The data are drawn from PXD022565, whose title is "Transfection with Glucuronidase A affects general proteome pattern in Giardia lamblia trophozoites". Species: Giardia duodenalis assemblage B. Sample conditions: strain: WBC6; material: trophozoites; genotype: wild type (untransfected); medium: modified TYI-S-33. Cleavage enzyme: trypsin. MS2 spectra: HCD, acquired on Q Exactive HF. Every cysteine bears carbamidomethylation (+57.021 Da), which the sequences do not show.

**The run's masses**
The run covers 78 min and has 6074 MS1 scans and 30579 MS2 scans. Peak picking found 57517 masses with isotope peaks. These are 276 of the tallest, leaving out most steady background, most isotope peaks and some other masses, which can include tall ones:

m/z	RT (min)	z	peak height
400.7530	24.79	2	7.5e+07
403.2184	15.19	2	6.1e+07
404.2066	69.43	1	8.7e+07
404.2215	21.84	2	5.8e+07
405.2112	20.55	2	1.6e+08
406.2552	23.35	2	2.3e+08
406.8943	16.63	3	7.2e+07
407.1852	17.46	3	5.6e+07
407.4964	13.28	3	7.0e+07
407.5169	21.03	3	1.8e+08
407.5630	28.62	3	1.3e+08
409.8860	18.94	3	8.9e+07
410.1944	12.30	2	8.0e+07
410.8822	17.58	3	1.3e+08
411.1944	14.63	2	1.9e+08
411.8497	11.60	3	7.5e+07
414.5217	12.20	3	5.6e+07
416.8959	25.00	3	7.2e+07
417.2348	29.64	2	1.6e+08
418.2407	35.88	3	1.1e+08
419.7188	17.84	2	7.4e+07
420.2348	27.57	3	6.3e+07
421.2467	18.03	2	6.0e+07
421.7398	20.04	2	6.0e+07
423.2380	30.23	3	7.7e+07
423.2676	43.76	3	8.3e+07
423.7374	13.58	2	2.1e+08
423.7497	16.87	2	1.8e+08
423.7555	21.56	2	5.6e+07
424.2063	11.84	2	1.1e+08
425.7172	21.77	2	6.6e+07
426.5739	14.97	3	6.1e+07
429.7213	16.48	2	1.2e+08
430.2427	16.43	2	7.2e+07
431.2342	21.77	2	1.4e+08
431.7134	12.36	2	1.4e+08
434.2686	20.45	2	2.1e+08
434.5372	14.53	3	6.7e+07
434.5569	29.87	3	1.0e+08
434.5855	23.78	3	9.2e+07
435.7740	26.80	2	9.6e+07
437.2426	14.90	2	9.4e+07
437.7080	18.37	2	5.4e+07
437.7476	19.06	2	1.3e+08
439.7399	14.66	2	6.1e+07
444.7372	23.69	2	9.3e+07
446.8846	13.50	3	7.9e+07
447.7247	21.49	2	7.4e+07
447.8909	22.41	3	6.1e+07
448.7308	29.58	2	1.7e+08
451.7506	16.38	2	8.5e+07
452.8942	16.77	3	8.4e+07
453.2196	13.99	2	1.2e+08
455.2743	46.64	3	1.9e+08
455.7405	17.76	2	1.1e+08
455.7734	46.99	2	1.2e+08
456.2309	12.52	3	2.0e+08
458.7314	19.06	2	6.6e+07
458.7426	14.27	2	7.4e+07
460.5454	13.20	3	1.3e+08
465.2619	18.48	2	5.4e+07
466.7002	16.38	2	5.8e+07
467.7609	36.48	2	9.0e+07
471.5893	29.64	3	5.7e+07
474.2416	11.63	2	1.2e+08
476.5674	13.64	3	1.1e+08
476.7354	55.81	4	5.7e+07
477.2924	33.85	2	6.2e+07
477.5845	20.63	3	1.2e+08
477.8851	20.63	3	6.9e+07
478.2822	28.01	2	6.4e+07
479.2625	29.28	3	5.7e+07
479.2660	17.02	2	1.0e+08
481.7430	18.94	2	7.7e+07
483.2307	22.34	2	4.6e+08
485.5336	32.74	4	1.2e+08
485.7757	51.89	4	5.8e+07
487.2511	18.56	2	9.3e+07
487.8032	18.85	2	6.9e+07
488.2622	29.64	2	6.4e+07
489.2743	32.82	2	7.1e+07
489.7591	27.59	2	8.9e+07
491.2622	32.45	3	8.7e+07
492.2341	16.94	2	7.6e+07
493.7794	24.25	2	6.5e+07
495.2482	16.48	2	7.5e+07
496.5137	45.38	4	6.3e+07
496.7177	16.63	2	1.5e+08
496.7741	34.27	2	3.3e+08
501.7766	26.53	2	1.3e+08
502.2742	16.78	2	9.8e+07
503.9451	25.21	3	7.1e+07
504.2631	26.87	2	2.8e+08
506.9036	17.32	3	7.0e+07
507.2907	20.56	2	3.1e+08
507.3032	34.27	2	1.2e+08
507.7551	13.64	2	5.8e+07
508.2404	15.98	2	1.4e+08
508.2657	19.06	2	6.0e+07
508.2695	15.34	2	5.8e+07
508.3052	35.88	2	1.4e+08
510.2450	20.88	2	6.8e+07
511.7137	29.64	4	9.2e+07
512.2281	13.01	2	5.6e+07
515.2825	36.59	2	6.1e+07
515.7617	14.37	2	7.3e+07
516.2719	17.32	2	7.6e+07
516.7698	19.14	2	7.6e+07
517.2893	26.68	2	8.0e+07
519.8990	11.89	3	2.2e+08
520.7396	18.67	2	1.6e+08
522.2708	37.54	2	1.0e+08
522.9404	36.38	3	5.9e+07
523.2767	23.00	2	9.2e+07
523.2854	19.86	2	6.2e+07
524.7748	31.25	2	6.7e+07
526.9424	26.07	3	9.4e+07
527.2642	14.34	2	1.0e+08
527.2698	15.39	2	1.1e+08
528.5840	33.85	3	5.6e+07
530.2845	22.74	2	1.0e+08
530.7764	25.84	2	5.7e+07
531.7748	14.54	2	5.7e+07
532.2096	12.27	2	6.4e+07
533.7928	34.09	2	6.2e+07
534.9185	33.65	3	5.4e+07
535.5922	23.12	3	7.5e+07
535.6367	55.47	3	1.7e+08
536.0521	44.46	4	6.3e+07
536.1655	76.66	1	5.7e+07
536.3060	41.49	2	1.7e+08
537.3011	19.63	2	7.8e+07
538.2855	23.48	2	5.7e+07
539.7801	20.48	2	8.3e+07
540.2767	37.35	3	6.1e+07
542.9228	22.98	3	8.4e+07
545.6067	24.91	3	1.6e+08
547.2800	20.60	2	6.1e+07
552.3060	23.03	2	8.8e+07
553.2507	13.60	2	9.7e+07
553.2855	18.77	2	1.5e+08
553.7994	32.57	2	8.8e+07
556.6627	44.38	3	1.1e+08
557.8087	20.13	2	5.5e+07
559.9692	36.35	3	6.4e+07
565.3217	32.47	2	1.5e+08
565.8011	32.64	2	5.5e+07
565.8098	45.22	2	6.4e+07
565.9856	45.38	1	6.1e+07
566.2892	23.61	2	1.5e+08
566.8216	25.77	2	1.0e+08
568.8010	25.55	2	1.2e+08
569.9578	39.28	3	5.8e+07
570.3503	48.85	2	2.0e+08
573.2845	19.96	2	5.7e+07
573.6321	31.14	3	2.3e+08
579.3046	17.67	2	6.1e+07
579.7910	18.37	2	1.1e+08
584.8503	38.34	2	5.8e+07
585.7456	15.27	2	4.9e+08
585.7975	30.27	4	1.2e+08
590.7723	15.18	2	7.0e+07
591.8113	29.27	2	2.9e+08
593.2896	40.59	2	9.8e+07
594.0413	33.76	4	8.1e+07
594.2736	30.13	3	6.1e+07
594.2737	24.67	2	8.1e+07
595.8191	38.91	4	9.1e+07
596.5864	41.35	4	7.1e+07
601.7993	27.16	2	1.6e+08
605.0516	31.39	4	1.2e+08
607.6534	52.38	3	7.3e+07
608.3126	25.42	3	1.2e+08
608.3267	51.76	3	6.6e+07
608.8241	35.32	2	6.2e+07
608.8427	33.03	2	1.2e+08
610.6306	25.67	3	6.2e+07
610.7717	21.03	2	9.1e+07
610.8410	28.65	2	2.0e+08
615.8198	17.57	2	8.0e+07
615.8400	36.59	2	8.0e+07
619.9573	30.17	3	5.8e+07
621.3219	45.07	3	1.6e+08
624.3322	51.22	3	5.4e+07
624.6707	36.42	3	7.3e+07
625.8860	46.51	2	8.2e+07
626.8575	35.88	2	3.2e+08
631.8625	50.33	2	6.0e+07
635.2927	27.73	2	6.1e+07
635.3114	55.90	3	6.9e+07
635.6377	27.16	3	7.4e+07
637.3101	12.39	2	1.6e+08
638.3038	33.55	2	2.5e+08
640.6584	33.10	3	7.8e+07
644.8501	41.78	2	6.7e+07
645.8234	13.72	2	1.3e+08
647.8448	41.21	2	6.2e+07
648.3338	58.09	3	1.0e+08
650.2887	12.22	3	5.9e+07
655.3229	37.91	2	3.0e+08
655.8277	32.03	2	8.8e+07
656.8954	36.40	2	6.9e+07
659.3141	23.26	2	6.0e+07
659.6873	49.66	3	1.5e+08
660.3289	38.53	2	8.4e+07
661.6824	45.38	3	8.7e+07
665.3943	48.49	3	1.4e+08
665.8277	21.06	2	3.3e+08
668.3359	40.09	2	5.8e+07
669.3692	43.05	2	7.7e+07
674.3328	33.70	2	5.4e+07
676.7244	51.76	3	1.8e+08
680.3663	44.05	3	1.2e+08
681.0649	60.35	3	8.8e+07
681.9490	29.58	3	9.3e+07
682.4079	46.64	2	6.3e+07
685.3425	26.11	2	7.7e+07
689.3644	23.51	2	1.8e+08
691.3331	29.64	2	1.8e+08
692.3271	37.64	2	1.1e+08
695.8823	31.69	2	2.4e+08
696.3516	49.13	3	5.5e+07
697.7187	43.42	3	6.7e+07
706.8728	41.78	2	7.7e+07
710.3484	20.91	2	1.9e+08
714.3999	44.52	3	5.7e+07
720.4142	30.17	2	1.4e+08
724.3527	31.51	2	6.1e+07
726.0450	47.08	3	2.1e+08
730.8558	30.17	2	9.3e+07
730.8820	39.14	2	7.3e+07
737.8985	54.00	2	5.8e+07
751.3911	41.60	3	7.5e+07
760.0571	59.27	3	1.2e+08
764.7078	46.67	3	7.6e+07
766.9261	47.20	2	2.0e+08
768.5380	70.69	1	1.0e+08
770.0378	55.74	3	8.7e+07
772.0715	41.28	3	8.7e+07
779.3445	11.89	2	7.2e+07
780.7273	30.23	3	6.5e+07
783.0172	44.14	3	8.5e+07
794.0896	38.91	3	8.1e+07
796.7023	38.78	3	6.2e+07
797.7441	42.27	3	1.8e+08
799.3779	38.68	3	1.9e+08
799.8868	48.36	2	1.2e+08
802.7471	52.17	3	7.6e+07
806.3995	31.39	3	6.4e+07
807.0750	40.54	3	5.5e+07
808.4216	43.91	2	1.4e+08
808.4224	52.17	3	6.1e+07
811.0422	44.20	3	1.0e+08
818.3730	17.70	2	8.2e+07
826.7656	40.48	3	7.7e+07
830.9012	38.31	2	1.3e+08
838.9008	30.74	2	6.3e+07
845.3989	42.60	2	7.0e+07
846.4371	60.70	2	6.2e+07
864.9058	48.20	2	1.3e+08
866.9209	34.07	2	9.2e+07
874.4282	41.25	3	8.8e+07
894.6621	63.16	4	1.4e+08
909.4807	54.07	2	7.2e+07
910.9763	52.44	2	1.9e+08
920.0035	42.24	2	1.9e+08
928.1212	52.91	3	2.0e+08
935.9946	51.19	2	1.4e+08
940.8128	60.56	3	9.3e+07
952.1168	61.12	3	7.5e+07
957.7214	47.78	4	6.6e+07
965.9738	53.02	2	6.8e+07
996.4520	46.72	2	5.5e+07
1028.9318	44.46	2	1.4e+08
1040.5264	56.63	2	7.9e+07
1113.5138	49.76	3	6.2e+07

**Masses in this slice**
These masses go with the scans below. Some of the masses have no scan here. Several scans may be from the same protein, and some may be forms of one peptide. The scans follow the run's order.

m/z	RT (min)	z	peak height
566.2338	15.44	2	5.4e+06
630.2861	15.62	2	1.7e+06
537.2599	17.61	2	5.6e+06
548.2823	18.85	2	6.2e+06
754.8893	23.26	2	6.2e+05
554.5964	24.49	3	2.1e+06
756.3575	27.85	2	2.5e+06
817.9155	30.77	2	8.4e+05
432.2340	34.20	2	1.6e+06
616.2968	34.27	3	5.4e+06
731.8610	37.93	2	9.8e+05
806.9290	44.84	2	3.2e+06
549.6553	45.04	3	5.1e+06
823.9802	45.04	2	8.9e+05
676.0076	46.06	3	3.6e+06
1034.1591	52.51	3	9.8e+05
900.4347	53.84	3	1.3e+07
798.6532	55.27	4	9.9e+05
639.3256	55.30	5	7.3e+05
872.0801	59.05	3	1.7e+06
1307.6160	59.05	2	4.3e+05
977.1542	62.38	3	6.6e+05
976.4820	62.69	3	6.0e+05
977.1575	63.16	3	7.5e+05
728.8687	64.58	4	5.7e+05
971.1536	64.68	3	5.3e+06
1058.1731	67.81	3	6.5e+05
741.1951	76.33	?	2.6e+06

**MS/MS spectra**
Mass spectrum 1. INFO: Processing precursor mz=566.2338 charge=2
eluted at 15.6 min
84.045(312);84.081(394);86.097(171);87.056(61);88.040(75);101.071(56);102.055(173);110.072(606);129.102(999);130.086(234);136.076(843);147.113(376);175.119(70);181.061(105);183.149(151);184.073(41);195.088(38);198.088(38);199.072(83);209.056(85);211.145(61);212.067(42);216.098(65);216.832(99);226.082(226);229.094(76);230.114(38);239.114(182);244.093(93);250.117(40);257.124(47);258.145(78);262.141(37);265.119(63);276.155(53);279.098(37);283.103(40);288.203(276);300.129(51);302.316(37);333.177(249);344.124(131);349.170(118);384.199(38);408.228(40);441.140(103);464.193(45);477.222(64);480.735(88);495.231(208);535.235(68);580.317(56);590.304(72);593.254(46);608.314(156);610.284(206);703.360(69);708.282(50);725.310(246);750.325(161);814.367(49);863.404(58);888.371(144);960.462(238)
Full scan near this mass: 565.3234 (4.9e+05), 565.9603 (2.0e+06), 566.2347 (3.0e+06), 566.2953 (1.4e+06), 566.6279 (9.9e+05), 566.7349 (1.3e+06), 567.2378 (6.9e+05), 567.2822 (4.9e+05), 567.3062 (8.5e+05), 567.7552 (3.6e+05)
Possible identities:
* ENYDNYGEK: 99%
Peak annotations: [(84.045, "Imm-E-H2O"), (84.081, "Imm-K-NH3"), (87.056, "Imm-N"), (88.040, "Imm-D"), (102.055, "a1"), (129.102, "y1-H2O"), (130.086, "y1-NH3"), (136.076, "Imm-Y"), (147.113, "y1"), (216.098, "a2"), (226.082, "b2-H2O"), (244.093, "b2"), (258.145, "y2-H2O"), (276.155, "y2"), (333.177, "y3"), (593.254, "y5-NH3"), (610.284, "y5"), (708.282, "y6-NH3"), (725.310, "y6"), (888.371, "y7")]
Further peaks fit a co-eluting peptide: HTQQIKPLSQADSDK (3+, m/z 565.96): b2 239.114, y2 262.141, y3 349.170, b4 495.231, y5 535.235, b5 608.314, y7 750.325, y9 960.462

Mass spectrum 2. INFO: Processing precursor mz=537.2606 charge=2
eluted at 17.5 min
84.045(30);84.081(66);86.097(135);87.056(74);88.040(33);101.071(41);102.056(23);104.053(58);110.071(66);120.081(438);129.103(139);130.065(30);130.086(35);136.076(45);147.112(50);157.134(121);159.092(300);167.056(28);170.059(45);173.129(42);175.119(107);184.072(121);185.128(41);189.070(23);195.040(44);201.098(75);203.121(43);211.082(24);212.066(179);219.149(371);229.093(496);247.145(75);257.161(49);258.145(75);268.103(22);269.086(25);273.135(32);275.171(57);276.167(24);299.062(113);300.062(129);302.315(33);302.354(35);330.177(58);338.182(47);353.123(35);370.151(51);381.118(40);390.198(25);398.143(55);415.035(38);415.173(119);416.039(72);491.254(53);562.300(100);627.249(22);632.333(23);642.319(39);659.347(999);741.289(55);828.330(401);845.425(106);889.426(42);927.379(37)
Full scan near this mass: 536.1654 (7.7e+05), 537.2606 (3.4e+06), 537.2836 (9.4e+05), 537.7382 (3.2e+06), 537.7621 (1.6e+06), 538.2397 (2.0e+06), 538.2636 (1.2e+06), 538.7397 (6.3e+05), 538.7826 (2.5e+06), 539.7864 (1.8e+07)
Possible identities:
* NNWPASTQR: 99%
Peak annotations: [(84.045, "Imm-Q-NH3"), (87.056, "a1"), (101.071, "Imm-Q"), (159.092, "Imm-W"), (175.119, "y1"), (201.098, "a2"), (211.082, "b2-H2O"), (212.066, "b2-NH3"), (229.093, "b2"), (273.135, "y5-NH3++"), (330.177, "y6++"), (398.143, "b3-NH3"), (415.173, "b3"), (491.254, "y4"), (562.300, "y5"), (642.319, "y6-NH3"), (659.347, "y6"), (845.425, "y7")]

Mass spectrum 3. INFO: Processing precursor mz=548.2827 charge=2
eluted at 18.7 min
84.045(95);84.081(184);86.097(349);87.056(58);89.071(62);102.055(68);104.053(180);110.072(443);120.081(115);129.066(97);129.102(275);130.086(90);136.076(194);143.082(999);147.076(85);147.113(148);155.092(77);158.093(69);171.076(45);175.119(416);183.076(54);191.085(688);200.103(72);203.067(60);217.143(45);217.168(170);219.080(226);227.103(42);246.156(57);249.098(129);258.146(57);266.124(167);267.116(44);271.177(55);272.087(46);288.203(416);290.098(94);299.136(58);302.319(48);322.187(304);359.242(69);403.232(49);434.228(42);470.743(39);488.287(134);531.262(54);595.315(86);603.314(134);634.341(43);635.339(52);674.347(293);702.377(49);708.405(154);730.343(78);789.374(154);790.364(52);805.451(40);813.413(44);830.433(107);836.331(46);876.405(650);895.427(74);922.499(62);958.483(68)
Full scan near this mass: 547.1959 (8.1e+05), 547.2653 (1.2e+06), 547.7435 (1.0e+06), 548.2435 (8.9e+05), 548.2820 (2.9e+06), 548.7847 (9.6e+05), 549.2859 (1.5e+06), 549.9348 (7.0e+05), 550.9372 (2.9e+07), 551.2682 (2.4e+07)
Possible identities:
* HQQALDDLR: 99%
Peak annotations: [(84.045, "Imm-Q-NH3"), (86.097, "Imm-L/I"), (110.072, "Imm-H"), (158.093, "y1-NH3"), (175.119, "y1"), (249.098, "b2-NH3"), (266.124, "b2"), (271.177, "y2-NH3"), (288.203, "y2"), (403.232, "y3"), (470.743, "y8-H2O++"), (702.377, "y6"), (813.413, "y7-NH3"), (830.433, "y7"), (958.483, "y8")]
Further peaks fit a co-eluting peptide: SMSDADEIAR (2+, m/z 547.74): b2 219.080, y2 246.156, y3 359.242, y6 674.347, y7 789.374, y8 876.405

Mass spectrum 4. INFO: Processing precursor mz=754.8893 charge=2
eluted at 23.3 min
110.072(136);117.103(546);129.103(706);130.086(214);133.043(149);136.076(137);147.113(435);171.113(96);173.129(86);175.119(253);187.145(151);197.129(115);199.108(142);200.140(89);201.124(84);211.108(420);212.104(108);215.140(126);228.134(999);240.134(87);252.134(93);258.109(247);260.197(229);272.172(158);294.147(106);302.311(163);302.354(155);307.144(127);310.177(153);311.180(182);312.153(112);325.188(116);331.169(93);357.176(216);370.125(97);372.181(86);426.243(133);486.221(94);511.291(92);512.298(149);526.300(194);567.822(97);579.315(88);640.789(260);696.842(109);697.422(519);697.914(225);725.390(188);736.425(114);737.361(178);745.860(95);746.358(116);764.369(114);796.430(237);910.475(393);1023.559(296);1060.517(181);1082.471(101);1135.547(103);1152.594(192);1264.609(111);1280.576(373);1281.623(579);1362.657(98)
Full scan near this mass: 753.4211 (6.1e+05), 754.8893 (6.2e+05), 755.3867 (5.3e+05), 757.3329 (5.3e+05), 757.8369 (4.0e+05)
Possible identities:
* VQEELNAAQHELK: 99%
Peak annotations: [(110.072, "Imm-H"), (129.103, "y1-H2O"), (130.086, "y1-NH3"), (147.113, "y1"), (200.140, "a2"), (211.108, "b2-NH3"), (228.134, "b2"), (258.109, "internal QE"), (260.197, "y2"), (357.176, "b3"), (486.221, "b4"), (526.300, "y4"), (696.842, "y12-NH3++"), (725.390, "y6"), (796.430, "y7"), (910.475, "y8"), (1023.559, "y9"), (1152.594, "y10"), (1264.609, "y11-NH3"), (1362.657, "b12")]

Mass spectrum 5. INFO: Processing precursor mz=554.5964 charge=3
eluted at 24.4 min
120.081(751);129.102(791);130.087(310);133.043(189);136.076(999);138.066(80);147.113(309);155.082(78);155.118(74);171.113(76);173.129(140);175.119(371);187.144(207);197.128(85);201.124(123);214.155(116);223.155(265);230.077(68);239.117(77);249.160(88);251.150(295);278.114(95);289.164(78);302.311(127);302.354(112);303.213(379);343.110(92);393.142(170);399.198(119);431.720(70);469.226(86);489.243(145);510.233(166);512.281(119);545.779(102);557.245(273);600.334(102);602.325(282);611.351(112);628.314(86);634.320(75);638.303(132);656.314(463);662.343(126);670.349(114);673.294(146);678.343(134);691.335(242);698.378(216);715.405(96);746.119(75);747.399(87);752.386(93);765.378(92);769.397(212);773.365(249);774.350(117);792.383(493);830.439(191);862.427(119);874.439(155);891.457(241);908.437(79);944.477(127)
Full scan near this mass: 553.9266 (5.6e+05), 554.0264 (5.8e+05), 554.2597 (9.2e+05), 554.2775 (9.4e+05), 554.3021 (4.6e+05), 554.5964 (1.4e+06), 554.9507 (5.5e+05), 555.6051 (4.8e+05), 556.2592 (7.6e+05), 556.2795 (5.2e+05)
Possible identities:
* HLDSGYNGFDHASIK via the M+1 peak: 85%
Peak annotations: [(120.081, "Imm-F"), (129.102, "y1-H2O"), (130.087, "y1-NH3"), (136.076, "Imm-Y"), (147.113, "y1"), (201.124, "y4-NH3++"), (223.155, "a2"), (251.150, "b2"), (510.233, "b5"), (670.349, "y6"), (673.294, "b6"), (874.439, "y8")]

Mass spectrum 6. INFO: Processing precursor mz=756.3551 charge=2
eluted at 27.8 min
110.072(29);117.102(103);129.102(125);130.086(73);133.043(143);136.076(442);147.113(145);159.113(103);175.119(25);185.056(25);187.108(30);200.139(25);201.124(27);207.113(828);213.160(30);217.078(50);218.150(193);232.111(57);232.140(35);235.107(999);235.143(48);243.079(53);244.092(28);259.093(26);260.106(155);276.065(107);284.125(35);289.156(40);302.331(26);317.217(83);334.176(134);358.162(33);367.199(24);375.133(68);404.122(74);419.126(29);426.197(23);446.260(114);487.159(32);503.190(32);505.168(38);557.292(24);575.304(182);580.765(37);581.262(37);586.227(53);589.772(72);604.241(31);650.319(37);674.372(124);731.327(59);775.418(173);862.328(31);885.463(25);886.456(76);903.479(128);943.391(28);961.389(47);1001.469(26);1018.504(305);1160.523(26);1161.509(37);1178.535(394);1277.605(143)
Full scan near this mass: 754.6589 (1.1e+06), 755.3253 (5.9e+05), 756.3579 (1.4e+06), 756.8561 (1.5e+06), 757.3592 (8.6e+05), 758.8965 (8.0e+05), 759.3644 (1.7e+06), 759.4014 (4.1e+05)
Possible identities:
* AYVCDQTVEEVAK: 99%
Peak annotations: [(129.102, "y1-H2O"), (130.086, "y1-NH3"), (133.043, "Imm-C(cam)"), (136.076, "Imm-Y"), (147.113, "y1"), (200.139, "y2-H2O"), (201.124, "y2-NH3"), (207.113, "a2"), (218.150, "y2"), (232.111, "internal VC-CO"), (235.107, "b2"), (244.092, "internal DQ"), (259.093, "internal EE"), (260.106, "internal VC"), (276.065, "internal CD"), (317.217, "y3"), (334.176, "b3"), (358.162, "internal VEE"), (375.133, "internal VCD"), (404.122, "internal CDQ"), (446.260, "y4"), (503.190, "internal VCDQ"), (505.168, "internal CDQT"), (557.292, "y5-H2O"), (575.304, "y5"), (580.765, "y10-H2O++"), (581.262, "y10-NH3++"), (589.772, "y10++"), (674.372, "y6"), (775.418, "y7"), (885.463, "y8-H2O"), (886.456, "y8-NH3"), (903.479, "y8"), (1001.469, "y9-NH3"), (1018.504, "y9"), (1160.523, "y10-H2O"), (1161.509, "y10-NH3"), (1178.535, "y10"), (1277.605, "y11")]

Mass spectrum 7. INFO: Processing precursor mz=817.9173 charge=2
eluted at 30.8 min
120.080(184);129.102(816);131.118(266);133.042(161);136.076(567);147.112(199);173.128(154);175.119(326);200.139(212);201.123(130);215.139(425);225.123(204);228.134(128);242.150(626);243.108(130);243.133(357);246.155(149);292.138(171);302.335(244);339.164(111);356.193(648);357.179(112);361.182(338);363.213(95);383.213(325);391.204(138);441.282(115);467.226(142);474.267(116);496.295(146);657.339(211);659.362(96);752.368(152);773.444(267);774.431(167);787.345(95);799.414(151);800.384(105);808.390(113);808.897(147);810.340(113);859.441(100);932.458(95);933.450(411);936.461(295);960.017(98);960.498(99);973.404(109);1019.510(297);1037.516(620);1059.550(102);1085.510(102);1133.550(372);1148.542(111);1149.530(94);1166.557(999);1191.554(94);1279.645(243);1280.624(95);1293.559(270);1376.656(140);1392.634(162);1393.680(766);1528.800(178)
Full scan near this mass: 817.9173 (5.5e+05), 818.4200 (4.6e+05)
Possible identities:
* IQNIETYNYIHAR: 99%
Peak annotations: [(136.076, "Imm-Y"), (175.119, "y1"), (200.139, "internal NI-CO"), (215.139, "internal IE-CO"), (225.123, "b2-NH3"), (228.134, "internal NI"), (242.150, "b2"), (243.108, "internal QN"), (243.133, "internal IE"), (246.155, "y2"), (339.164, "b3-NH3"), (356.193, "b3"), (357.179, "internal NIE"), (383.213, "y3"), (496.295, "y4"), (659.362, "y5"), (752.368, "y12-H2O++"), (936.461, "y7"), (1019.510, "y8-H2O"), (1037.516, "y8"), (1148.542, "y9-H2O"), (1149.530, "y9-NH3"), (1166.557, "y9"), (1279.645, "y10"), (1376.656, "y11-NH3"), (1393.680, "y11")]

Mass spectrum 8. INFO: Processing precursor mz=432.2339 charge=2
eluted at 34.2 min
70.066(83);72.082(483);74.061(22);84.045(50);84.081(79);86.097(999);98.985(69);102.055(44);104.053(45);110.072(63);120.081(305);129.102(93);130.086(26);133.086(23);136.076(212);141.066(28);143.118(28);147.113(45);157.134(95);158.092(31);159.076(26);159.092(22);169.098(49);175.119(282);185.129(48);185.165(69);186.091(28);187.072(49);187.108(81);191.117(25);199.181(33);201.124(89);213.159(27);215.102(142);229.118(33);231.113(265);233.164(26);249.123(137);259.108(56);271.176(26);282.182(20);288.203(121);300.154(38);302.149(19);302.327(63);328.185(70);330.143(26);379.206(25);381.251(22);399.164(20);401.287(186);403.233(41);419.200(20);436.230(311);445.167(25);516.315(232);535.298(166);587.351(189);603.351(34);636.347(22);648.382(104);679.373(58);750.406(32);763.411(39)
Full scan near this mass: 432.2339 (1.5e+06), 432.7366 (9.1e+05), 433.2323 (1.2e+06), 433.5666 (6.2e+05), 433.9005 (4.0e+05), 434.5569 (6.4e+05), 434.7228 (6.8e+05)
Possible identities:
* EFADLIR: 85%
* EFADLLR: 15%
Peak annotations (best match): [(84.045, "Imm-E-H2O"), (86.097, "Imm-L/I"), (102.055, "a1"), (120.081, "Imm-F"), (158.092, "y1-NH3"), (159.076, "internal AD-CO"), (175.119, "y1"), (187.072, "internal AD"), (201.124, "internal DL-CO"), (229.118, "internal DL"), (249.123, "a2"), (259.108, "b2-H2O"), (271.176, "y2-NH3"), (288.203, "y2"), (300.154, "internal ADL"), (330.143, "b3-H2O"), (401.287, "y3"), (445.167, "b4-H2O"), (516.315, "y4"), (587.351, "y5")]
Further peaks fit a co-eluting peptide: VDLVGFGR (2+, m/z 431.74): b2 215.102, b3 328.185, y3 379.206, y4 436.230, y5 535.298, y6 648.382, y7 763.411

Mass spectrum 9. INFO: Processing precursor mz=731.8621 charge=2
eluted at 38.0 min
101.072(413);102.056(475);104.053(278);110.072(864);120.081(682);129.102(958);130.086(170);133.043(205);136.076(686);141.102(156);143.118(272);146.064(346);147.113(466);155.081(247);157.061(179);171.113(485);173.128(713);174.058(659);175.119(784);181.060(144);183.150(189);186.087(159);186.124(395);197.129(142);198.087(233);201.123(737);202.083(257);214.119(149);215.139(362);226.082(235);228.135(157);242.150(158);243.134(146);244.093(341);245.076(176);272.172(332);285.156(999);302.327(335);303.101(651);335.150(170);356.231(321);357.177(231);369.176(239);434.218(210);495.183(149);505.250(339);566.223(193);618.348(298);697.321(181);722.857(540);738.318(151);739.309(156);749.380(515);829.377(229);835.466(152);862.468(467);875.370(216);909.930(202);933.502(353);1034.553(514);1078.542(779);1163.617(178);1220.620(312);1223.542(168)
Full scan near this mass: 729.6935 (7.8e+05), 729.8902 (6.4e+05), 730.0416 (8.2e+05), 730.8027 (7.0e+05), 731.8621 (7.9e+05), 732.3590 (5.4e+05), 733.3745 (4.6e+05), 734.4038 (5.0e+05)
Possible identities:
* QNGETALMIAVCR: 99%
Peak annotations: [(101.072, "a1"), (102.056, "Imm-E"), (104.053, "Imm-M"), (133.043, "Imm-C(cam)"), (175.119, "y1"), (226.082, "b2-NH3"), (335.150, "y2"), (434.218, "y3"), (505.250, "y4"), (618.348, "y5"), (697.321, "b7-NH3"), (722.857, "precursor-H2O++"), (749.380, "y6"), (862.468, "y7"), (933.502, "y8"), (1034.553, "y9"), (1220.620, "y11")]

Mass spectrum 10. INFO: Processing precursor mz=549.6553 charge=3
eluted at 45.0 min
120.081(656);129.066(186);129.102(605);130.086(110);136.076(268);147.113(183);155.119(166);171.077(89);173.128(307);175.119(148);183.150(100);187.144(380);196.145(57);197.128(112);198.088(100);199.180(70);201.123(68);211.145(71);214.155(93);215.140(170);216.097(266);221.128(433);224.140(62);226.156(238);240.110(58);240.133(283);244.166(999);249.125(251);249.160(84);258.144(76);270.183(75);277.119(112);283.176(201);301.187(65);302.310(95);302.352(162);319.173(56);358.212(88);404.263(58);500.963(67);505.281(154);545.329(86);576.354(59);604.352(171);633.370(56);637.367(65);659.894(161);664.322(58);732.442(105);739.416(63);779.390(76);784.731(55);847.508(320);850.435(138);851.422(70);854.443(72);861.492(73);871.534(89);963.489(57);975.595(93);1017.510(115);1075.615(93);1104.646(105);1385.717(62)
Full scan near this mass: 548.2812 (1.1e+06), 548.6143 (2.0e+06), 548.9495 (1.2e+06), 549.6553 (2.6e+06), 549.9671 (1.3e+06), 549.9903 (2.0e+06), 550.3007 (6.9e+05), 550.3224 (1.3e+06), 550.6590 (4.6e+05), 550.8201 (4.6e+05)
Possible identities:
* AGSITIEKPLFFVPK: 99%
Peak annotations: [(120.081, "Imm-F"), (129.066, "b2"), (129.102, "y1-H2O"), (130.086, "y1-NH3"), (147.113, "y1"), (198.088, "b3-H2O"), (216.097, "b3"), (226.156, "y2-H2O"), (240.133, "internal GSI-H2O"), (244.166, "y2"), (258.144, "internal GSI"), (358.212, "internal PLF"), (505.281, "internal PLFF"), (604.352, "internal PLFFV"), (637.367, "y5"), (659.894, "y11++"), (847.508, "y7"), (975.595, "y8"), (1104.646, "y9")]

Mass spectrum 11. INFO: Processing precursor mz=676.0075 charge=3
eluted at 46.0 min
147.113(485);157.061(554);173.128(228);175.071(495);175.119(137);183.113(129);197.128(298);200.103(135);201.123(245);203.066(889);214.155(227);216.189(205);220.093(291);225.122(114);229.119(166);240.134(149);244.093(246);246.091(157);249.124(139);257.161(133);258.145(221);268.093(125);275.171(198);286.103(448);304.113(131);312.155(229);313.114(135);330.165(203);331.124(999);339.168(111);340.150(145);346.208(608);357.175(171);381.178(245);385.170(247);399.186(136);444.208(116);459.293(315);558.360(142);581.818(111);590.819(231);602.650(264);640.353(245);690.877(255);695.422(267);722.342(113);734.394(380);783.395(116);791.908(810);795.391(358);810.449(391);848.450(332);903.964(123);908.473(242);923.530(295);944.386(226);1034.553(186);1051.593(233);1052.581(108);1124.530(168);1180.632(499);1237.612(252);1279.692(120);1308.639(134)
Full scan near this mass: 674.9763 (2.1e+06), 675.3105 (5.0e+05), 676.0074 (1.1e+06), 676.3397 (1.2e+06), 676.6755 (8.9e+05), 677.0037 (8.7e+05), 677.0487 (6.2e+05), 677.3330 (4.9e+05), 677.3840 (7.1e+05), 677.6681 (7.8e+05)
Possible identities:
* SDQIDSTVEQLDHVIAQK: 99%
Peak annotations: [(147.113, "y1"), (173.128, "internal TV-CO"), (175.071, "a2"), (183.113, "internal TV-H2O"), (200.103, "internal AQ"), (201.123, "internal TV"), (203.066, "b2"), (229.119, "internal ID"), (244.093, "internal DQ"), (257.161, "y2-H2O"), (258.145, "y2-NH3"), (275.171, "y2"), (286.103, "internal DST-H2O"), (304.113, "internal DST"), (312.155, "internal TVE-H2O"), (313.114, "b3-H2O"), (330.165, "internal TVE"), (331.124, "b3"), (346.208, "y3"), (357.175, "internal DQI"), (444.208, "b4"), (459.293, "y4"), (558.360, "y5"), (581.818, "y10-H2O++"), (590.819, "y10++"), (640.353, "y11++"), (690.877, "y12++"), (695.422, "y6"), (734.394, "y13++"), (783.395, "y14-NH3++"), (791.908, "y14++"), (810.449, "y7"), (848.450, "y15++"), (903.964, "y16-NH3++"), (923.530, "y8"), (1034.553, "y9-NH3"), (1051.593, "y9"), (1180.632, "y10"), (1279.692, "y11")]

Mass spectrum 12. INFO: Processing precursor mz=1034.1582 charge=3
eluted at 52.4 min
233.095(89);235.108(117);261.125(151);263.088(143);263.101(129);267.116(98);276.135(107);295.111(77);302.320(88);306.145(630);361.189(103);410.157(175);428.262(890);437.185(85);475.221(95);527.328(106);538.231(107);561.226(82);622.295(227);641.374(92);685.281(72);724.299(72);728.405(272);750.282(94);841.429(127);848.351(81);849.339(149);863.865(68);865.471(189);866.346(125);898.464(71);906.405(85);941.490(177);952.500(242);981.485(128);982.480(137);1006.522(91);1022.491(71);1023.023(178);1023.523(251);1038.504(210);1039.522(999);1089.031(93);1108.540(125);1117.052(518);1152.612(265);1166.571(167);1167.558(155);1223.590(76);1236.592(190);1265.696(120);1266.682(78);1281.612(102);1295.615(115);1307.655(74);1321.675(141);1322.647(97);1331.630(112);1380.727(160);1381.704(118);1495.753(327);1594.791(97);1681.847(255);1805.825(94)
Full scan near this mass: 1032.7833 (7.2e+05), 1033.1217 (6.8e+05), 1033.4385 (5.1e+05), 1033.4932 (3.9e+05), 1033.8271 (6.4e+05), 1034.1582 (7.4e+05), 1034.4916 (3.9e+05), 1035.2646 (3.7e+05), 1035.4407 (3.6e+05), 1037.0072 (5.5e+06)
Possible identities:
* AAYMTDNVGMYSLSVDDLISSHSNVPGVR via the M+2 peak: 98%
Peak annotations: [(233.095, "internal MT"), (235.108, "internal AY"), (267.116, "internal YM-CO"), (295.111, "internal YM"), (306.145, "b3"), (428.262, "y4"), (437.185, "b4"), (527.328, "y5"), (538.231, "b5"), (641.374, "y6"), (728.405, "y7"), (750.282, "b7-NH3"), (841.429, "y16++"), (848.351, "b8-H2O"), (849.339, "b8-NH3"), (865.471, "y8"), (941.490, "y18++"), (952.500, "y9"), (1022.491, "y10-NH3"), (1023.023, "y19++"), (1023.523, "y19++ isotope"), (1039.522, "y10"), (1108.540, "y21-NH3++"), (1117.052, "y21++"), (1152.612, "y11"), (1166.571, "y22++"), (1223.590, "y23++"), (1265.696, "y12"), (1322.647, "y25-H2O++"), (1331.630, "y25++"), (1380.727, "y13"), (1495.753, "y14"), (1594.791, "y15"), (1681.847, "y16")]

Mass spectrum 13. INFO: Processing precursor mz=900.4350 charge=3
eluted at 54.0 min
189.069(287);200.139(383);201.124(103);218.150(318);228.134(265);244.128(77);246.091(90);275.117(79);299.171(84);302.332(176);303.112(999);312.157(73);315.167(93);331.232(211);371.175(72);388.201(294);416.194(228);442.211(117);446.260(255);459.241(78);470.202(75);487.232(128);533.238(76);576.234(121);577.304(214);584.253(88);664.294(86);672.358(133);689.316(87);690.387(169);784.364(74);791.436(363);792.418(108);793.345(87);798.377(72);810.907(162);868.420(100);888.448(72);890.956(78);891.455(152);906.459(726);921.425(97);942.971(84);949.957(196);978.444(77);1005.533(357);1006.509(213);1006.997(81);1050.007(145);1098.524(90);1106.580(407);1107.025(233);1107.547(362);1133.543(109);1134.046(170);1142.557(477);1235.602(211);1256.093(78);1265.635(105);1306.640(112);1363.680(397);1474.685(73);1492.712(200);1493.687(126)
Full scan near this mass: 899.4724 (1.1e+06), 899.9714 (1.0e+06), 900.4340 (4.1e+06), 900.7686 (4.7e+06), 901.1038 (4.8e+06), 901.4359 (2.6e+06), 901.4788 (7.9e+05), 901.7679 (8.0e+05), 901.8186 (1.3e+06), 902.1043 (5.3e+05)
Possible identities:
* GMNIANSLYDKEGAETVDTLMDIAK: 99%
Peak annotations: [(189.069, "b2"), (200.139, "y2-H2O"), (201.124, "y2-NH3"), (218.150, "y2"), (228.134, "internal NI"), (244.128, "internal DK"), (246.091, "internal MN"), (275.117, "a3"), (299.171, "internal NIA"), (303.112, "b3"), (315.167, "internal NSL"), (331.232, "y3"), (388.201, "a4"), (416.194, "b4"), (446.260, "y4"), (459.241, "a5"), (470.202, "b5-NH3"), (487.232, "b5"), (577.304, "y5"), (584.253, "b6-NH3"), (690.387, "y6"), (784.364, "b8-NH3"), (791.436, "y7"), (810.907, "y15++"), (868.420, "y16++"), (888.448, "y8-H2O"), (906.459, "y8"), (949.957, "y17++"), (1005.533, "y9"), (1006.509, "y18++"), (1050.007, "y19++"), (1098.524, "y20-NH3++"), (1106.580, "y10"), (1107.025, "y20++"), (1133.543, "y21-H2O++"), (1134.046, "y21-NH3++"), (1142.557, "y21++"), (1235.602, "y11"), (1256.093, "y23++"), (1306.640, "y12"), (1363.680, "y13"), (1474.685, "y14-H2O"), (1492.712, "y14")]

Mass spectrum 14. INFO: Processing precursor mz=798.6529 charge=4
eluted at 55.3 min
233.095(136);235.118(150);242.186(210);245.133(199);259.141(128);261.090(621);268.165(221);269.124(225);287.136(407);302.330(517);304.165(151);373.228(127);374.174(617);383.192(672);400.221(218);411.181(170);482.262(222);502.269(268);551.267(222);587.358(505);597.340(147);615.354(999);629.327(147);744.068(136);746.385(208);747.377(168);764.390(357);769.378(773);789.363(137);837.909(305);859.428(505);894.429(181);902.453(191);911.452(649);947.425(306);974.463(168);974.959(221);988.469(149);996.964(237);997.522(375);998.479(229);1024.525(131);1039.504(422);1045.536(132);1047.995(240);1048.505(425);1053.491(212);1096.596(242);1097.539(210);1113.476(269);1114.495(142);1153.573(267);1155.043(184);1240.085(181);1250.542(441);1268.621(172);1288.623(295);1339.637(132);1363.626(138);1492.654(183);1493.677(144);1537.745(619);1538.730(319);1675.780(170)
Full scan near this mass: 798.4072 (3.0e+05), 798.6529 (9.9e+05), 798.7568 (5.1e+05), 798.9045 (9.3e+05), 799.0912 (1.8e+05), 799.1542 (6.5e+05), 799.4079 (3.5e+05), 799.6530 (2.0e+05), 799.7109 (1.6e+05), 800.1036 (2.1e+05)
Possible identities:
* KLMEIPGIDVFCIHPTADEIFGRPCFK via the M+1 peak: 99%
Peak annotations: [(233.095, "internal ME-CO"), (235.118, "internal HP"), (242.186, "b2"), (245.133, "internal LM"), (261.090, "internal ME"), (268.165, "internal IPG"), (373.228, "b3"), (374.174, "internal LME"), (383.192, "internal PGID"), (411.181, "internal CIH"), (482.262, "internal PGIDV"), (502.269, "b4"), (551.267, "y4"), (587.358, "a5"), (597.340, "b5-H2O"), (615.354, "b5"), (629.327, "internal PGIDVF"), (764.390, "y6"), (769.378, "y13++"), (837.909, "y14++"), (859.428, "y22+++"), (894.429, "y7-NH3"), (911.452, "y7"), (974.463, "y16++"), (974.959, "y16++ isotope"), (997.522, "b9"), (1024.525, "y8"), (1039.504, "y17-NH3++"), (1047.995, "y17++"), (1048.505, "y17++ isotope"), (1096.596, "b10"), (1097.539, "y18++"), (1153.573, "y9"), (1155.043, "y19++"), (1240.085, "y21++"), (1268.621, "y10"), (1288.623, "y22++"), (1339.637, "y11"), (1537.745, "y13")]

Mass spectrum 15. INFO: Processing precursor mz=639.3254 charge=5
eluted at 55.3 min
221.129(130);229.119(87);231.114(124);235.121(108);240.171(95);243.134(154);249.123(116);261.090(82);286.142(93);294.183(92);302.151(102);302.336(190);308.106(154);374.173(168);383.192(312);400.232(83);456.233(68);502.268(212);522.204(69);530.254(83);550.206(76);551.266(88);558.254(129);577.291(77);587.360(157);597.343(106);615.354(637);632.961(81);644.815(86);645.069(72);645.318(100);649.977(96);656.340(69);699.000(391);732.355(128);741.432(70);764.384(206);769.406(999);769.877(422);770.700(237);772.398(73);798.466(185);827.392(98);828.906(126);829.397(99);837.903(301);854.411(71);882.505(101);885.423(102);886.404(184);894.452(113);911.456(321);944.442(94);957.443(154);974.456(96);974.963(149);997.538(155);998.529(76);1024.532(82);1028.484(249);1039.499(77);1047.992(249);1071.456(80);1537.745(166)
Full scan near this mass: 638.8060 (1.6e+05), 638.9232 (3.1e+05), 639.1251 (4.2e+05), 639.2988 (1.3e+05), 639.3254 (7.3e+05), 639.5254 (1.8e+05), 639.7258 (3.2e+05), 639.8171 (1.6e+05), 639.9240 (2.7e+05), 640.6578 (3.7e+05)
Possible identities:
* KLMEIPGIDVFCIHPTADEIFGRPCFK via the M+2 peak: 99%
Peak annotations: [(286.142, "internal GID"), (294.183, "y2"), (374.173, "internal LME"), (383.192, "internal PGID"), (456.233, "y7++"), (502.268, "b4"), (522.204, "internal DVFC"), (551.266, "y4"), (577.291, "y9++"), (587.360, "a5"), (597.343, "b5-H2O"), (615.354, "b5"), (649.977, "y16+++"), (699.000, "y17+++"), (764.384, "y6"), (828.906, "y14-H2O++"), (829.397, "y14-NH3++"), (837.903, "y14++"), (882.505, "b8"), (894.452, "y15++"), (911.456, "y7"), (974.456, "y16++"), (974.963, "y16++ isotope"), (997.538, "b9"), (1024.532, "y8"), (1039.499, "y17-NH3++"), (1047.992, "y17++"), (1537.745, "y13")]

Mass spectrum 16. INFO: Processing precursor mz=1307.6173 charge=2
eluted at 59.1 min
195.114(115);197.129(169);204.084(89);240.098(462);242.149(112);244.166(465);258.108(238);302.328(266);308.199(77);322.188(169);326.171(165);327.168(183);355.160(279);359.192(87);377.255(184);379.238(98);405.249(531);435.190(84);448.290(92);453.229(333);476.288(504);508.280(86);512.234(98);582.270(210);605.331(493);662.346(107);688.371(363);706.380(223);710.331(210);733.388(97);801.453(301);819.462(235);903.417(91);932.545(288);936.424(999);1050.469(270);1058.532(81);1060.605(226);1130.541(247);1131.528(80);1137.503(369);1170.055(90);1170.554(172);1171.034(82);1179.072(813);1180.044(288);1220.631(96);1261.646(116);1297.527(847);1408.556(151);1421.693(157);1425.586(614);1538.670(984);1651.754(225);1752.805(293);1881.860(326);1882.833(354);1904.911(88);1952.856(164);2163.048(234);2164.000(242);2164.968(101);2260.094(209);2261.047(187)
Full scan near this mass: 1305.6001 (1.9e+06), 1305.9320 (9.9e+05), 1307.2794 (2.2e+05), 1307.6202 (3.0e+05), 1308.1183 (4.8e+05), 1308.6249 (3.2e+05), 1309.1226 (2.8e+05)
Possible identities:
* (+42.01)-TNPPPLAETILQCSNPEQEMFR: 99%
Peak annotations: [(195.114, "internal PP"), (240.098, "b2-H2O"), (242.149, "internal LQ"), (258.108, "b2"), (308.199, "internal PPL"), (322.188, "y2"), (327.168, "a3"), (355.160, "b3"), (405.249, "internal PPPL"), (435.190, "b4-NH3"), (453.229, "y3"), (476.288, "internal PPPLA"), (508.280, "internal PPLAE"), (582.270, "y4"), (605.331, "internal PPPLAE"), (662.346, "b6"), (710.331, "y5"), (733.388, "b7"), (936.424, "y7"), (1050.469, "y8"), (1130.541, "y19++"), (1137.503, "y9"), (1170.055, "y20-H2O++"), (1170.554, "y20-NH3++"), (1179.072, "y20++"), (1297.527, "y10"), (1408.556, "y11-NH3"), (1425.586, "y11"), (1538.670, "y12"), (1651.754, "y13"), (1752.805, "y14"), (1881.860, "y15"), (1904.911, "b17"), (2163.048, "y18"), (2260.094, "y19")]

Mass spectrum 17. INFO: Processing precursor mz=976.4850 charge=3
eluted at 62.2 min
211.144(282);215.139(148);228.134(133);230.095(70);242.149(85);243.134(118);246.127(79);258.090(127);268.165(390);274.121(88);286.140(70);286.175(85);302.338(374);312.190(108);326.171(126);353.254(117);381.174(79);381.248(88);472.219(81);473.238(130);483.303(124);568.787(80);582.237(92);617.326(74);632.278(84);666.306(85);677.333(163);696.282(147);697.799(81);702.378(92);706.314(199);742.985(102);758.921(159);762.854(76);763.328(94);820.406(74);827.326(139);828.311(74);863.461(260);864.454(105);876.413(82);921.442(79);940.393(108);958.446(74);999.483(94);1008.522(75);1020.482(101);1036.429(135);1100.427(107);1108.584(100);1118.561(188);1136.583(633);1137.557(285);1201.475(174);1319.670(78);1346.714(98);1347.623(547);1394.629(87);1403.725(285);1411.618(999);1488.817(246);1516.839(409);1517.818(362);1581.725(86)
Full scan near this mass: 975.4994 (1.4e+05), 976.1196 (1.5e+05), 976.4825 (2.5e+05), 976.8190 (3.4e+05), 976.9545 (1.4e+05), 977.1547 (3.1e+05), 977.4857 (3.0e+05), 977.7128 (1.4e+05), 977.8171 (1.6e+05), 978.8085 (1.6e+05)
Possible identities:
* NLVRPPADWSPIGLPLTCLMNMEM(+15.99)R: 55%
* NLVRPPADWSPIGLPLTCLMNM(+15.99)EMR: 40%
Peak annotations (best match): [(211.144, "internal PI"), (215.139, "internal LT"), (228.134, "b2"), (268.165, "internal PIG"), (274.121, "internal WS"), (312.190, "internal PLT"), (381.174, "internal PPAD"), (381.248, "internal PIGL"), (472.219, "internal PLTC"), (483.303, "b4"), (568.787, "b10++"), (582.237, "y4"), (617.326, "b11++"), (632.278, "y5-CH4SO"), (696.282, "y5"), (697.799, "y11-NH3++"), (702.378, "b13++"), (706.314, "y11++"), (758.921, "b14++"), (762.854, "y12++"), (827.326, "y6"), (863.461, "b8"), (940.393, "y7"), (1036.429, "y8-CH4SO"), (1100.427, "y8"), (1108.584, "a10"), (1118.561, "b10-H2O"), (1136.583, "b10"), (1201.475, "y9"), (1346.714, "b12"), (1347.623, "y11-CH4SO"), (1403.725, "b13"), (1411.618, "y11"), (1516.839, "b14"), (1581.725, "y13")]

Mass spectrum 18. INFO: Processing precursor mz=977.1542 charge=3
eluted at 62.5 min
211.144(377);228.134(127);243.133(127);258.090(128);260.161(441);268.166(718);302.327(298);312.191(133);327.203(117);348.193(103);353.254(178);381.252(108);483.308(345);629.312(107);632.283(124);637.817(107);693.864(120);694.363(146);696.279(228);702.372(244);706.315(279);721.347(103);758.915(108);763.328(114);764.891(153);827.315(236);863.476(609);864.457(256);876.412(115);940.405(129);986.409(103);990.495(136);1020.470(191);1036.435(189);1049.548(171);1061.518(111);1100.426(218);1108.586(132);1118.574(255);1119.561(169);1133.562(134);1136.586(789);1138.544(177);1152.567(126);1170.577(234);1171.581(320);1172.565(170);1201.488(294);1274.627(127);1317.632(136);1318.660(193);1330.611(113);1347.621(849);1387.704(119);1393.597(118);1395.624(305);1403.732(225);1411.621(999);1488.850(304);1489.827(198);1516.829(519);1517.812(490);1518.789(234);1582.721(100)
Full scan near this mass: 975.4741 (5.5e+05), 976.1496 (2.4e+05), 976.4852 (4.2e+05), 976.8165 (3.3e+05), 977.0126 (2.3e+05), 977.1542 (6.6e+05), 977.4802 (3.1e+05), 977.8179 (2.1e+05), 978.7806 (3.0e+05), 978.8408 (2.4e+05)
Possible identities:
* NLVRPPADWSPIGLPLTCLMNM(+15.99)EMR via the M+2 peak: 50%
* NLVRPPADWSPIGLPLTCLMNMEM(+15.99)R via the M+2 peak: 45%
Peak annotations (best match): [(211.144, "internal PI"), (228.134, "b2"), (268.166, "internal PIG"), (312.191, "internal PLT"), (327.203, "b3"), (381.252, "internal PIGL"), (483.308, "b4"), (632.283, "y5-CH4SO"), (693.864, "b13-NH3++"), (694.363, "b13-NH3++ isotope"), (696.279, "y5"), (702.372, "b13++"), (706.315, "y11++"), (758.915, "b14++"), (827.315, "y6"), (863.476, "b8"), (876.412, "y7-CH4SO"), (940.405, "y7"), (1036.435, "y8-CH4SO"), (1049.548, "b9"), (1100.426, "y8"), (1108.586, "a10"), (1118.574, "b10-H2O"), (1119.561, "b10-NH3"), (1136.586, "b10"), (1201.488, "y9"), (1347.621, "y11-CH4SO"), (1393.597, "y11-H2O"), (1403.732, "b13"), (1411.621, "y11"), (1516.829, "b14")]

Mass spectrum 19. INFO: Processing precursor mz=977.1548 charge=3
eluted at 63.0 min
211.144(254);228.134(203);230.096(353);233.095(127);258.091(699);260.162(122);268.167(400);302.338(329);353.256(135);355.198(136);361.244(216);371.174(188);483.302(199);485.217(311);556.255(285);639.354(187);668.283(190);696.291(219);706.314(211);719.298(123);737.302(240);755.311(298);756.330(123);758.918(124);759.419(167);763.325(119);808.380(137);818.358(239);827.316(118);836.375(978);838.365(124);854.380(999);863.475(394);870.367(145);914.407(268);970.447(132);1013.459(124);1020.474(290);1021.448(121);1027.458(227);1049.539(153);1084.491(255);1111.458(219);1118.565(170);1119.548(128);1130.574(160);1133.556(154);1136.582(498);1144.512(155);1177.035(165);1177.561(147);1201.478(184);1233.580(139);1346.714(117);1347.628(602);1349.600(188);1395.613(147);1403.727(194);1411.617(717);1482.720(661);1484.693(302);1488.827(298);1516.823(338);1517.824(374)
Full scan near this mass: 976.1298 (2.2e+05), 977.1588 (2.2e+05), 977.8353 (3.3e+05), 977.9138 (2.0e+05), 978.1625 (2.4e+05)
Possible identities:
* NLVRPPADWSPIGLPLTCLM(+15.99)NMEMR via the M+2 peak: 40%
* NLVRPPADWSPIGLPLTCLMNM(+15.99)EMR via the M+2 peak: 30%
* NLVRPPADWSPIGLPLTCLMNMEM(+15.99)R via the M+2 peak: 20%
Peak annotations (best match): [(228.134, "b2"), (268.167, "internal PIG"), (355.198, "internal SPIG"), (483.302, "b4"), (706.314, "y11++"), (758.918, "b14++"), (759.419, "b14++ isotope"), (763.325, "y6-CH4SO"), (827.316, "y6"), (863.475, "b8"), (1049.539, "b9"), (1118.565, "b10-H2O"), (1119.548, "b10-NH3"), (1136.582, "b10"), (1201.478, "y9"), (1346.714, "b12"), (1403.727, "b13"), (1411.617, "y11"), (1488.827, "a14"), (1516.823, "b14"), (1517.824, "b14 isotope")]

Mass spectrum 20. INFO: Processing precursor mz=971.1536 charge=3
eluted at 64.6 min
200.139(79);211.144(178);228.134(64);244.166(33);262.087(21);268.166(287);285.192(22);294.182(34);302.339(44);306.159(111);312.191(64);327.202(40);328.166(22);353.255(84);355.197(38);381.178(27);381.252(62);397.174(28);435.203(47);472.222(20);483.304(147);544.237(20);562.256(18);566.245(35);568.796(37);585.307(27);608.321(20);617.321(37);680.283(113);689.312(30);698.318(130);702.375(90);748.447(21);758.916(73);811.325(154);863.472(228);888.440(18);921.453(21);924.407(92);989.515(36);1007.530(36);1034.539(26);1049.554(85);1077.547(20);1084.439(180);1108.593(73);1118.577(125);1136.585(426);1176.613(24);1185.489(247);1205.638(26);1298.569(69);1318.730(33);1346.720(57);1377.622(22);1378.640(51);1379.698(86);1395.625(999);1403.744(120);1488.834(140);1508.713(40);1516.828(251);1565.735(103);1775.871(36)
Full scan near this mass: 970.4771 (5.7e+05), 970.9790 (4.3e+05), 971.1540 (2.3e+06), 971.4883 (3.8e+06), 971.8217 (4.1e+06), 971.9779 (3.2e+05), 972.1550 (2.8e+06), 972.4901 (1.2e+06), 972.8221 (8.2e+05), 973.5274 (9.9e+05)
Possible identities:
* NLVRPPADWSPIGLPLTCLMNMEMR: 99%
Peak annotations: [(200.139, "a2"), (211.144, "internal PI"), (228.134, "b2"), (262.087, "internal TC"), (268.166, "internal PIG"), (294.182, "internal PLT-H2O"), (306.159, "y2"), (312.191, "internal PLT"), (327.202, "b3"), (355.197, "internal SPIG"), (381.178, "internal PPAD"), (381.252, "internal PIGL"), (435.203, "y3"), (472.222, "internal PLTC"), (483.304, "b4"), (566.245, "y4"), (568.796, "b10++"), (585.307, "internal PLTCL"), (608.321, "b11-H2O++"), (617.321, "b11++"), (680.283, "y5"), (689.312, "y11-H2O++"), (698.318, "y11++"), (702.375, "b13++"), (748.447, "b7"), (758.916, "b14++"), (811.325, "y6"), (863.472, "b8"), (888.440, "y15++"), (924.407, "y7"), (1049.554, "b9"), (1084.439, "y8"), (1108.593, "a10"), (1118.577, "b10-H2O"), (1136.585, "b10"), (1185.489, "y9"), (1298.569, "y10"), (1318.730, "a12"), (1346.720, "b12"), (1377.622, "y11-H2O"), (1395.625, "y11"), (1403.744, "b13"), (1488.834, "a14"), (1508.713, "y12"), (1516.828, "b14"), (1565.735, "y13"), (1775.871, "y15")]

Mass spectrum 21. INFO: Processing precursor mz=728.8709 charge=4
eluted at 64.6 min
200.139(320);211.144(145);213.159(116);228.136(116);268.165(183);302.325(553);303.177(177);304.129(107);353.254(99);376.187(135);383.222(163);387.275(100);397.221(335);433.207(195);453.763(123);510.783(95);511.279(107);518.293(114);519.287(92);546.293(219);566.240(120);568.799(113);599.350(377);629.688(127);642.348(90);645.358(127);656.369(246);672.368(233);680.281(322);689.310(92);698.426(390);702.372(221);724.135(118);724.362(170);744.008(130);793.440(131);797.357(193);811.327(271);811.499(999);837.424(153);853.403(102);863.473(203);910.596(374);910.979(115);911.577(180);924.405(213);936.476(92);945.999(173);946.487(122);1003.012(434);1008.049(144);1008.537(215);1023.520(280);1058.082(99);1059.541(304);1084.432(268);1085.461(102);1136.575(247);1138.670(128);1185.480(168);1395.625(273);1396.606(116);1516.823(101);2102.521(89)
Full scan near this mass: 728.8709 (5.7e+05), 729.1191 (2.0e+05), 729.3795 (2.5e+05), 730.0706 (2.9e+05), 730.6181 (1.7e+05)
Possible identities:
* NLVRPPADWSPIGLPLTCLMNMEMR via the M+1 peak: 90%
Peak annotations: [(200.139, "a2"), (228.136, "b2"), (268.165, "internal PIG"), (566.240, "y4"), (568.799, "b10++"), (680.281, "y5"), (689.310, "y11-H2O++"), (702.372, "b13++"), (724.362, "precursor-NH3++++"), (811.327, "y6"), (863.473, "b8"), (924.405, "y7"), (1084.432, "y8"), (1136.575, "b10"), (1185.480, "y9"), (1395.625, "y11"), (1516.823, "b14")]

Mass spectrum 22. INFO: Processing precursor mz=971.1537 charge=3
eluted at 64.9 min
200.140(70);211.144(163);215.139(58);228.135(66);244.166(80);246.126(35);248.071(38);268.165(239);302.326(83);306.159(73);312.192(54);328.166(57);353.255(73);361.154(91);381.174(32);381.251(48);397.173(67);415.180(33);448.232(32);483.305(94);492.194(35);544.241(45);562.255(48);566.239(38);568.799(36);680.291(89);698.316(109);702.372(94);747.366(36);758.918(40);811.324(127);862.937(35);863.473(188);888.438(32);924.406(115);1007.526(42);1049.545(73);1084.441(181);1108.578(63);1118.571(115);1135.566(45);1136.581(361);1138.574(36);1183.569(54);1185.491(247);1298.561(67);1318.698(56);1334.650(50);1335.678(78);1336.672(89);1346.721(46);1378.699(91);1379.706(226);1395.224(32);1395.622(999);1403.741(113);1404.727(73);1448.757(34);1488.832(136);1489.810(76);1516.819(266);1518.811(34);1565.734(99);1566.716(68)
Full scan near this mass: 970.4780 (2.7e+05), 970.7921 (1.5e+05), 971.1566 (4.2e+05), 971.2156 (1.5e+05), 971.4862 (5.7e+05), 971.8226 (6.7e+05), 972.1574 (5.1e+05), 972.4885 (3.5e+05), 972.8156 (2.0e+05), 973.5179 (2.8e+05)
The same precursor as scan 20 and at about the same time. The peaks in common include scan 20's y7, y8, y9, y10, y11, y11++, y13 and y15++.
Possible identities:
* NLVRPPADWSPIGLPLTCLMNMEMR: 99%
Peak annotations: [(200.140, "a2"), (211.144, "internal PI"), (215.139, "internal LT"), (228.135, "b2"), (268.165, "internal PIG"), (306.159, "y2"), (312.192, "internal PLT"), (381.174, "internal PPAD"), (381.251, "internal PIGL"), (483.305, "b4"), (566.239, "y4"), (568.799, "b10++"), (680.291, "y5"), (698.316, "y11++"), (702.372, "b13++"), (758.918, "b14++"), (811.324, "y6"), (863.473, "b8"), (888.438, "y15++"), (924.406, "y7"), (1049.545, "b9"), (1084.441, "y8"), (1118.571, "b10-H2O"), (1136.581, "b10"), (1185.491, "y9"), (1298.561, "y10"), (1346.721, "b12"), (1395.622, "y11"), (1403.741, "b13"), (1488.832, "a14"), (1516.819, "b14"), (1565.734, "y13")]

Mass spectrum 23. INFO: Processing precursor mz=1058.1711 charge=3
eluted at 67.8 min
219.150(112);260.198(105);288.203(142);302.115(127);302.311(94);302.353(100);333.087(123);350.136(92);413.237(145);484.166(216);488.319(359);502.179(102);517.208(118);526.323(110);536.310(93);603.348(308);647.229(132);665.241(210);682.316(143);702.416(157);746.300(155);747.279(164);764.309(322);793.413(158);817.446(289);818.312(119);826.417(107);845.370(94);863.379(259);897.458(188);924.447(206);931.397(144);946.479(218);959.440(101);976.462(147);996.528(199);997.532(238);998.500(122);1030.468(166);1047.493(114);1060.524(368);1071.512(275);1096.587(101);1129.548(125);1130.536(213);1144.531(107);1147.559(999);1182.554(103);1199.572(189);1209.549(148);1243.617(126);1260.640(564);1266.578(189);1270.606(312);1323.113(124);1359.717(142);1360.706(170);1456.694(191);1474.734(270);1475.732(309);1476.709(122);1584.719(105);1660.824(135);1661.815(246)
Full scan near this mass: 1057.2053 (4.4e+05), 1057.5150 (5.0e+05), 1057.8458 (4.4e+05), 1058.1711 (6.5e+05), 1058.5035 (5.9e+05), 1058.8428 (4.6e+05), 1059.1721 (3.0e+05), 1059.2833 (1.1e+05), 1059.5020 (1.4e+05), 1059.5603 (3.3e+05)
Possible identities:
* FVNDYYTLTSIDGVQWAQFMEQFEIK: 90%
Peak annotations: [(219.150, "a2"), (260.198, "y2"), (536.310, "y4"), (793.413, "y6"), (924.447, "y7"), (976.462, "y16-NH3++"), (1071.512, "y8"), (1182.554, "y9-NH3"), (1199.572, "y9"), (1270.606, "y10"), (1456.694, "y11")]
Further peaks fit a co-eluting peptide: ALLDLLIMCDREDWNNTVVAFTQQFR (3+, m/z 1056.86): b4 413.237, b5 526.323, y6 826.417, y7 897.458, y8 996.528

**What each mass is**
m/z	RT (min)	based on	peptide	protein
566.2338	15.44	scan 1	ENYDNYGEK	-
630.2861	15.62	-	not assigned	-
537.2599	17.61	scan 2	NNWPASTQR	Leucine rich repeat family/ N-terminal domain protein/virus receptor (A0A132P0R2)
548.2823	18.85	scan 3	HQQALDDLR	-
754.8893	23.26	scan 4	VQEELNAAQHELK	-
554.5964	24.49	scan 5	HLDSGYNGFDHASIK via the M+1 peak	Kinase/ NEK / Serine/threonine protein kinase (A0A132NRV7)
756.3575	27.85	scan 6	AYVCDQTVEEVAK	-
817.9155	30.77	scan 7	IQNIETYNYIHAR	Leucine rich repeat family/ N-terminal domain protein/virus receptor (A0A132P0R2)
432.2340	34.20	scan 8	EFADLIR	Kinase/ NEK / Serine/threonine protein kinase (A0A132NRV7)
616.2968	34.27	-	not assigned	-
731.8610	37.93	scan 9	QNGETALMIAVCR	Kinase/ NEK / Serine/threonine protein kinase (A0A132NRV7)
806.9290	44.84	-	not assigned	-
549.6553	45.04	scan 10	AGSITIEKPLFFVPK	-
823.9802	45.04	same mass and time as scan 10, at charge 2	AGSITIEKPLFFVPK	-
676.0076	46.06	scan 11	SDQIDSTVEQLDHVIAQK	Kinase/ NEK / Serine/threonine protein kinase (A0A132NRV7)
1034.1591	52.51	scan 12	AAYMTDNVGMYSLSVDDLISSHSNVPGVR via the M+2 peak	Kinase/ NEK / Serine/threonine protein kinase (A0A132NRV7)
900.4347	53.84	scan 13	GMNIANSLYDKEGAETVDTLMDIAK	-
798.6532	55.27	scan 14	KLMEIPGIDVFCIHPTADEIFGRPCFK via the M+1 peak	-
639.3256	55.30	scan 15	KLMEIPGIDVFCIHPTADEIFGRPCFK via the M+2 peak	-
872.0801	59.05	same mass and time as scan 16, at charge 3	(+42.01)-TNPPPLAETILQCSNPEQEMFR	-
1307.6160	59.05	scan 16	(+42.01)-TNPPPLAETILQCSNPEQEMFR	-
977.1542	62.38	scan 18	NLVRPPADWSPIGLPLTCLMNM(+15.99)EMR via the M+2 peak (site uncertain)	-
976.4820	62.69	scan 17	NLVRPPADWSPIGLPLTCLMNMEM(+15.99)R (site uncertain)	-
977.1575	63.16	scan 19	NLVRPPADWSPIGLPLTCLM(+15.99)NMEMR via the M+2 peak (site uncertain)	-
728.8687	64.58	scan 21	NLVRPPADWSPIGLPLTCLMNMEMR via the M+1 peak	-
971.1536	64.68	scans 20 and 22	NLVRPPADWSPIGLPLTCLMNMEMR	-
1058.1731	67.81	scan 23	FVNDYYTLTSIDGVQWAQFMEQFEIK	-
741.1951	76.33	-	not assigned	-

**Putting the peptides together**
- Scans 2 and 7: 2 peptides of Leucine rich repeat family/ N-terminal domain protein/virus receptor (QR46_0422, A0A132P0R2). These scans cover residues 42-50 and 404-416 of its 749 residues.
- Scans 5, 8, 9, 11 and 12: 5 peptides of Kinase/ NEK / Serine/threonine protein kinase (QR46_3561, A0A132NRV7). These scans cover residues 45-59, 247-253, 357-385, 541-558 and 946-958 of its 1002 residues.